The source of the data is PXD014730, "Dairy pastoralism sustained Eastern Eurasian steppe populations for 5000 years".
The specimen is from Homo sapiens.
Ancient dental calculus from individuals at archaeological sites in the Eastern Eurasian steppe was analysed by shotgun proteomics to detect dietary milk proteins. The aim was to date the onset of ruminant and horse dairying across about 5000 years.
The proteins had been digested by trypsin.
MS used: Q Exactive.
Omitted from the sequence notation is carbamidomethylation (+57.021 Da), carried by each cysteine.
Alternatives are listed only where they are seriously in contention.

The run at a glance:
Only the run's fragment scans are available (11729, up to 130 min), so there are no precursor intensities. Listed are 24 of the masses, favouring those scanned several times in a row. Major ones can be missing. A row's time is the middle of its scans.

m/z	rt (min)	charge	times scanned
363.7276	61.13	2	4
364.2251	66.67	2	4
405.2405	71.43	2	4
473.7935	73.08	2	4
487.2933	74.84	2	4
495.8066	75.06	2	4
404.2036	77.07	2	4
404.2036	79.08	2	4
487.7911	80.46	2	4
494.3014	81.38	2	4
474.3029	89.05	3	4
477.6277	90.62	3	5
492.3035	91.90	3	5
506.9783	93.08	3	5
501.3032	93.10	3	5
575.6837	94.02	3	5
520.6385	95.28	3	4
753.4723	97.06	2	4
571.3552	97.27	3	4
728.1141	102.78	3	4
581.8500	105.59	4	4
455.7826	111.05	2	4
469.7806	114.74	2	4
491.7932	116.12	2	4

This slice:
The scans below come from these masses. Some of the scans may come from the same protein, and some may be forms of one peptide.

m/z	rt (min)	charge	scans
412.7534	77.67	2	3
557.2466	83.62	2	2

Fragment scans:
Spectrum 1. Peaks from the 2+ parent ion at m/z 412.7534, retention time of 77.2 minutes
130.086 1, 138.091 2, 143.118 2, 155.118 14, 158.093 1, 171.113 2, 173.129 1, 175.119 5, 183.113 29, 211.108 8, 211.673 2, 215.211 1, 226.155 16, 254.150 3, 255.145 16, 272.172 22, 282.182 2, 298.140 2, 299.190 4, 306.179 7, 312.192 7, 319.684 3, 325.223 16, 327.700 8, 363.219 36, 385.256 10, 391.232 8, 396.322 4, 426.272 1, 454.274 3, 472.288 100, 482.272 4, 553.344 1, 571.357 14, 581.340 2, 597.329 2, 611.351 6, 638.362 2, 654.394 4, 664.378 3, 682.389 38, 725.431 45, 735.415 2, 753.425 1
First choice: no confident match

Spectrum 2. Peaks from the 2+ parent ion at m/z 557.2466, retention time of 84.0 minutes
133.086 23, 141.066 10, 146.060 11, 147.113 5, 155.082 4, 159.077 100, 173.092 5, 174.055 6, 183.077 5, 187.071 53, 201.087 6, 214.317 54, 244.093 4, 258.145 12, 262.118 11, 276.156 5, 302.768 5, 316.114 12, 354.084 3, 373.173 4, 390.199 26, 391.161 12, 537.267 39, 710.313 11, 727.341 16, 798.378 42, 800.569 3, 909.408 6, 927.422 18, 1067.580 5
First choice: unknown

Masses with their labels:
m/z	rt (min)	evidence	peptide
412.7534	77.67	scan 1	not assigned
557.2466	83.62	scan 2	not assigned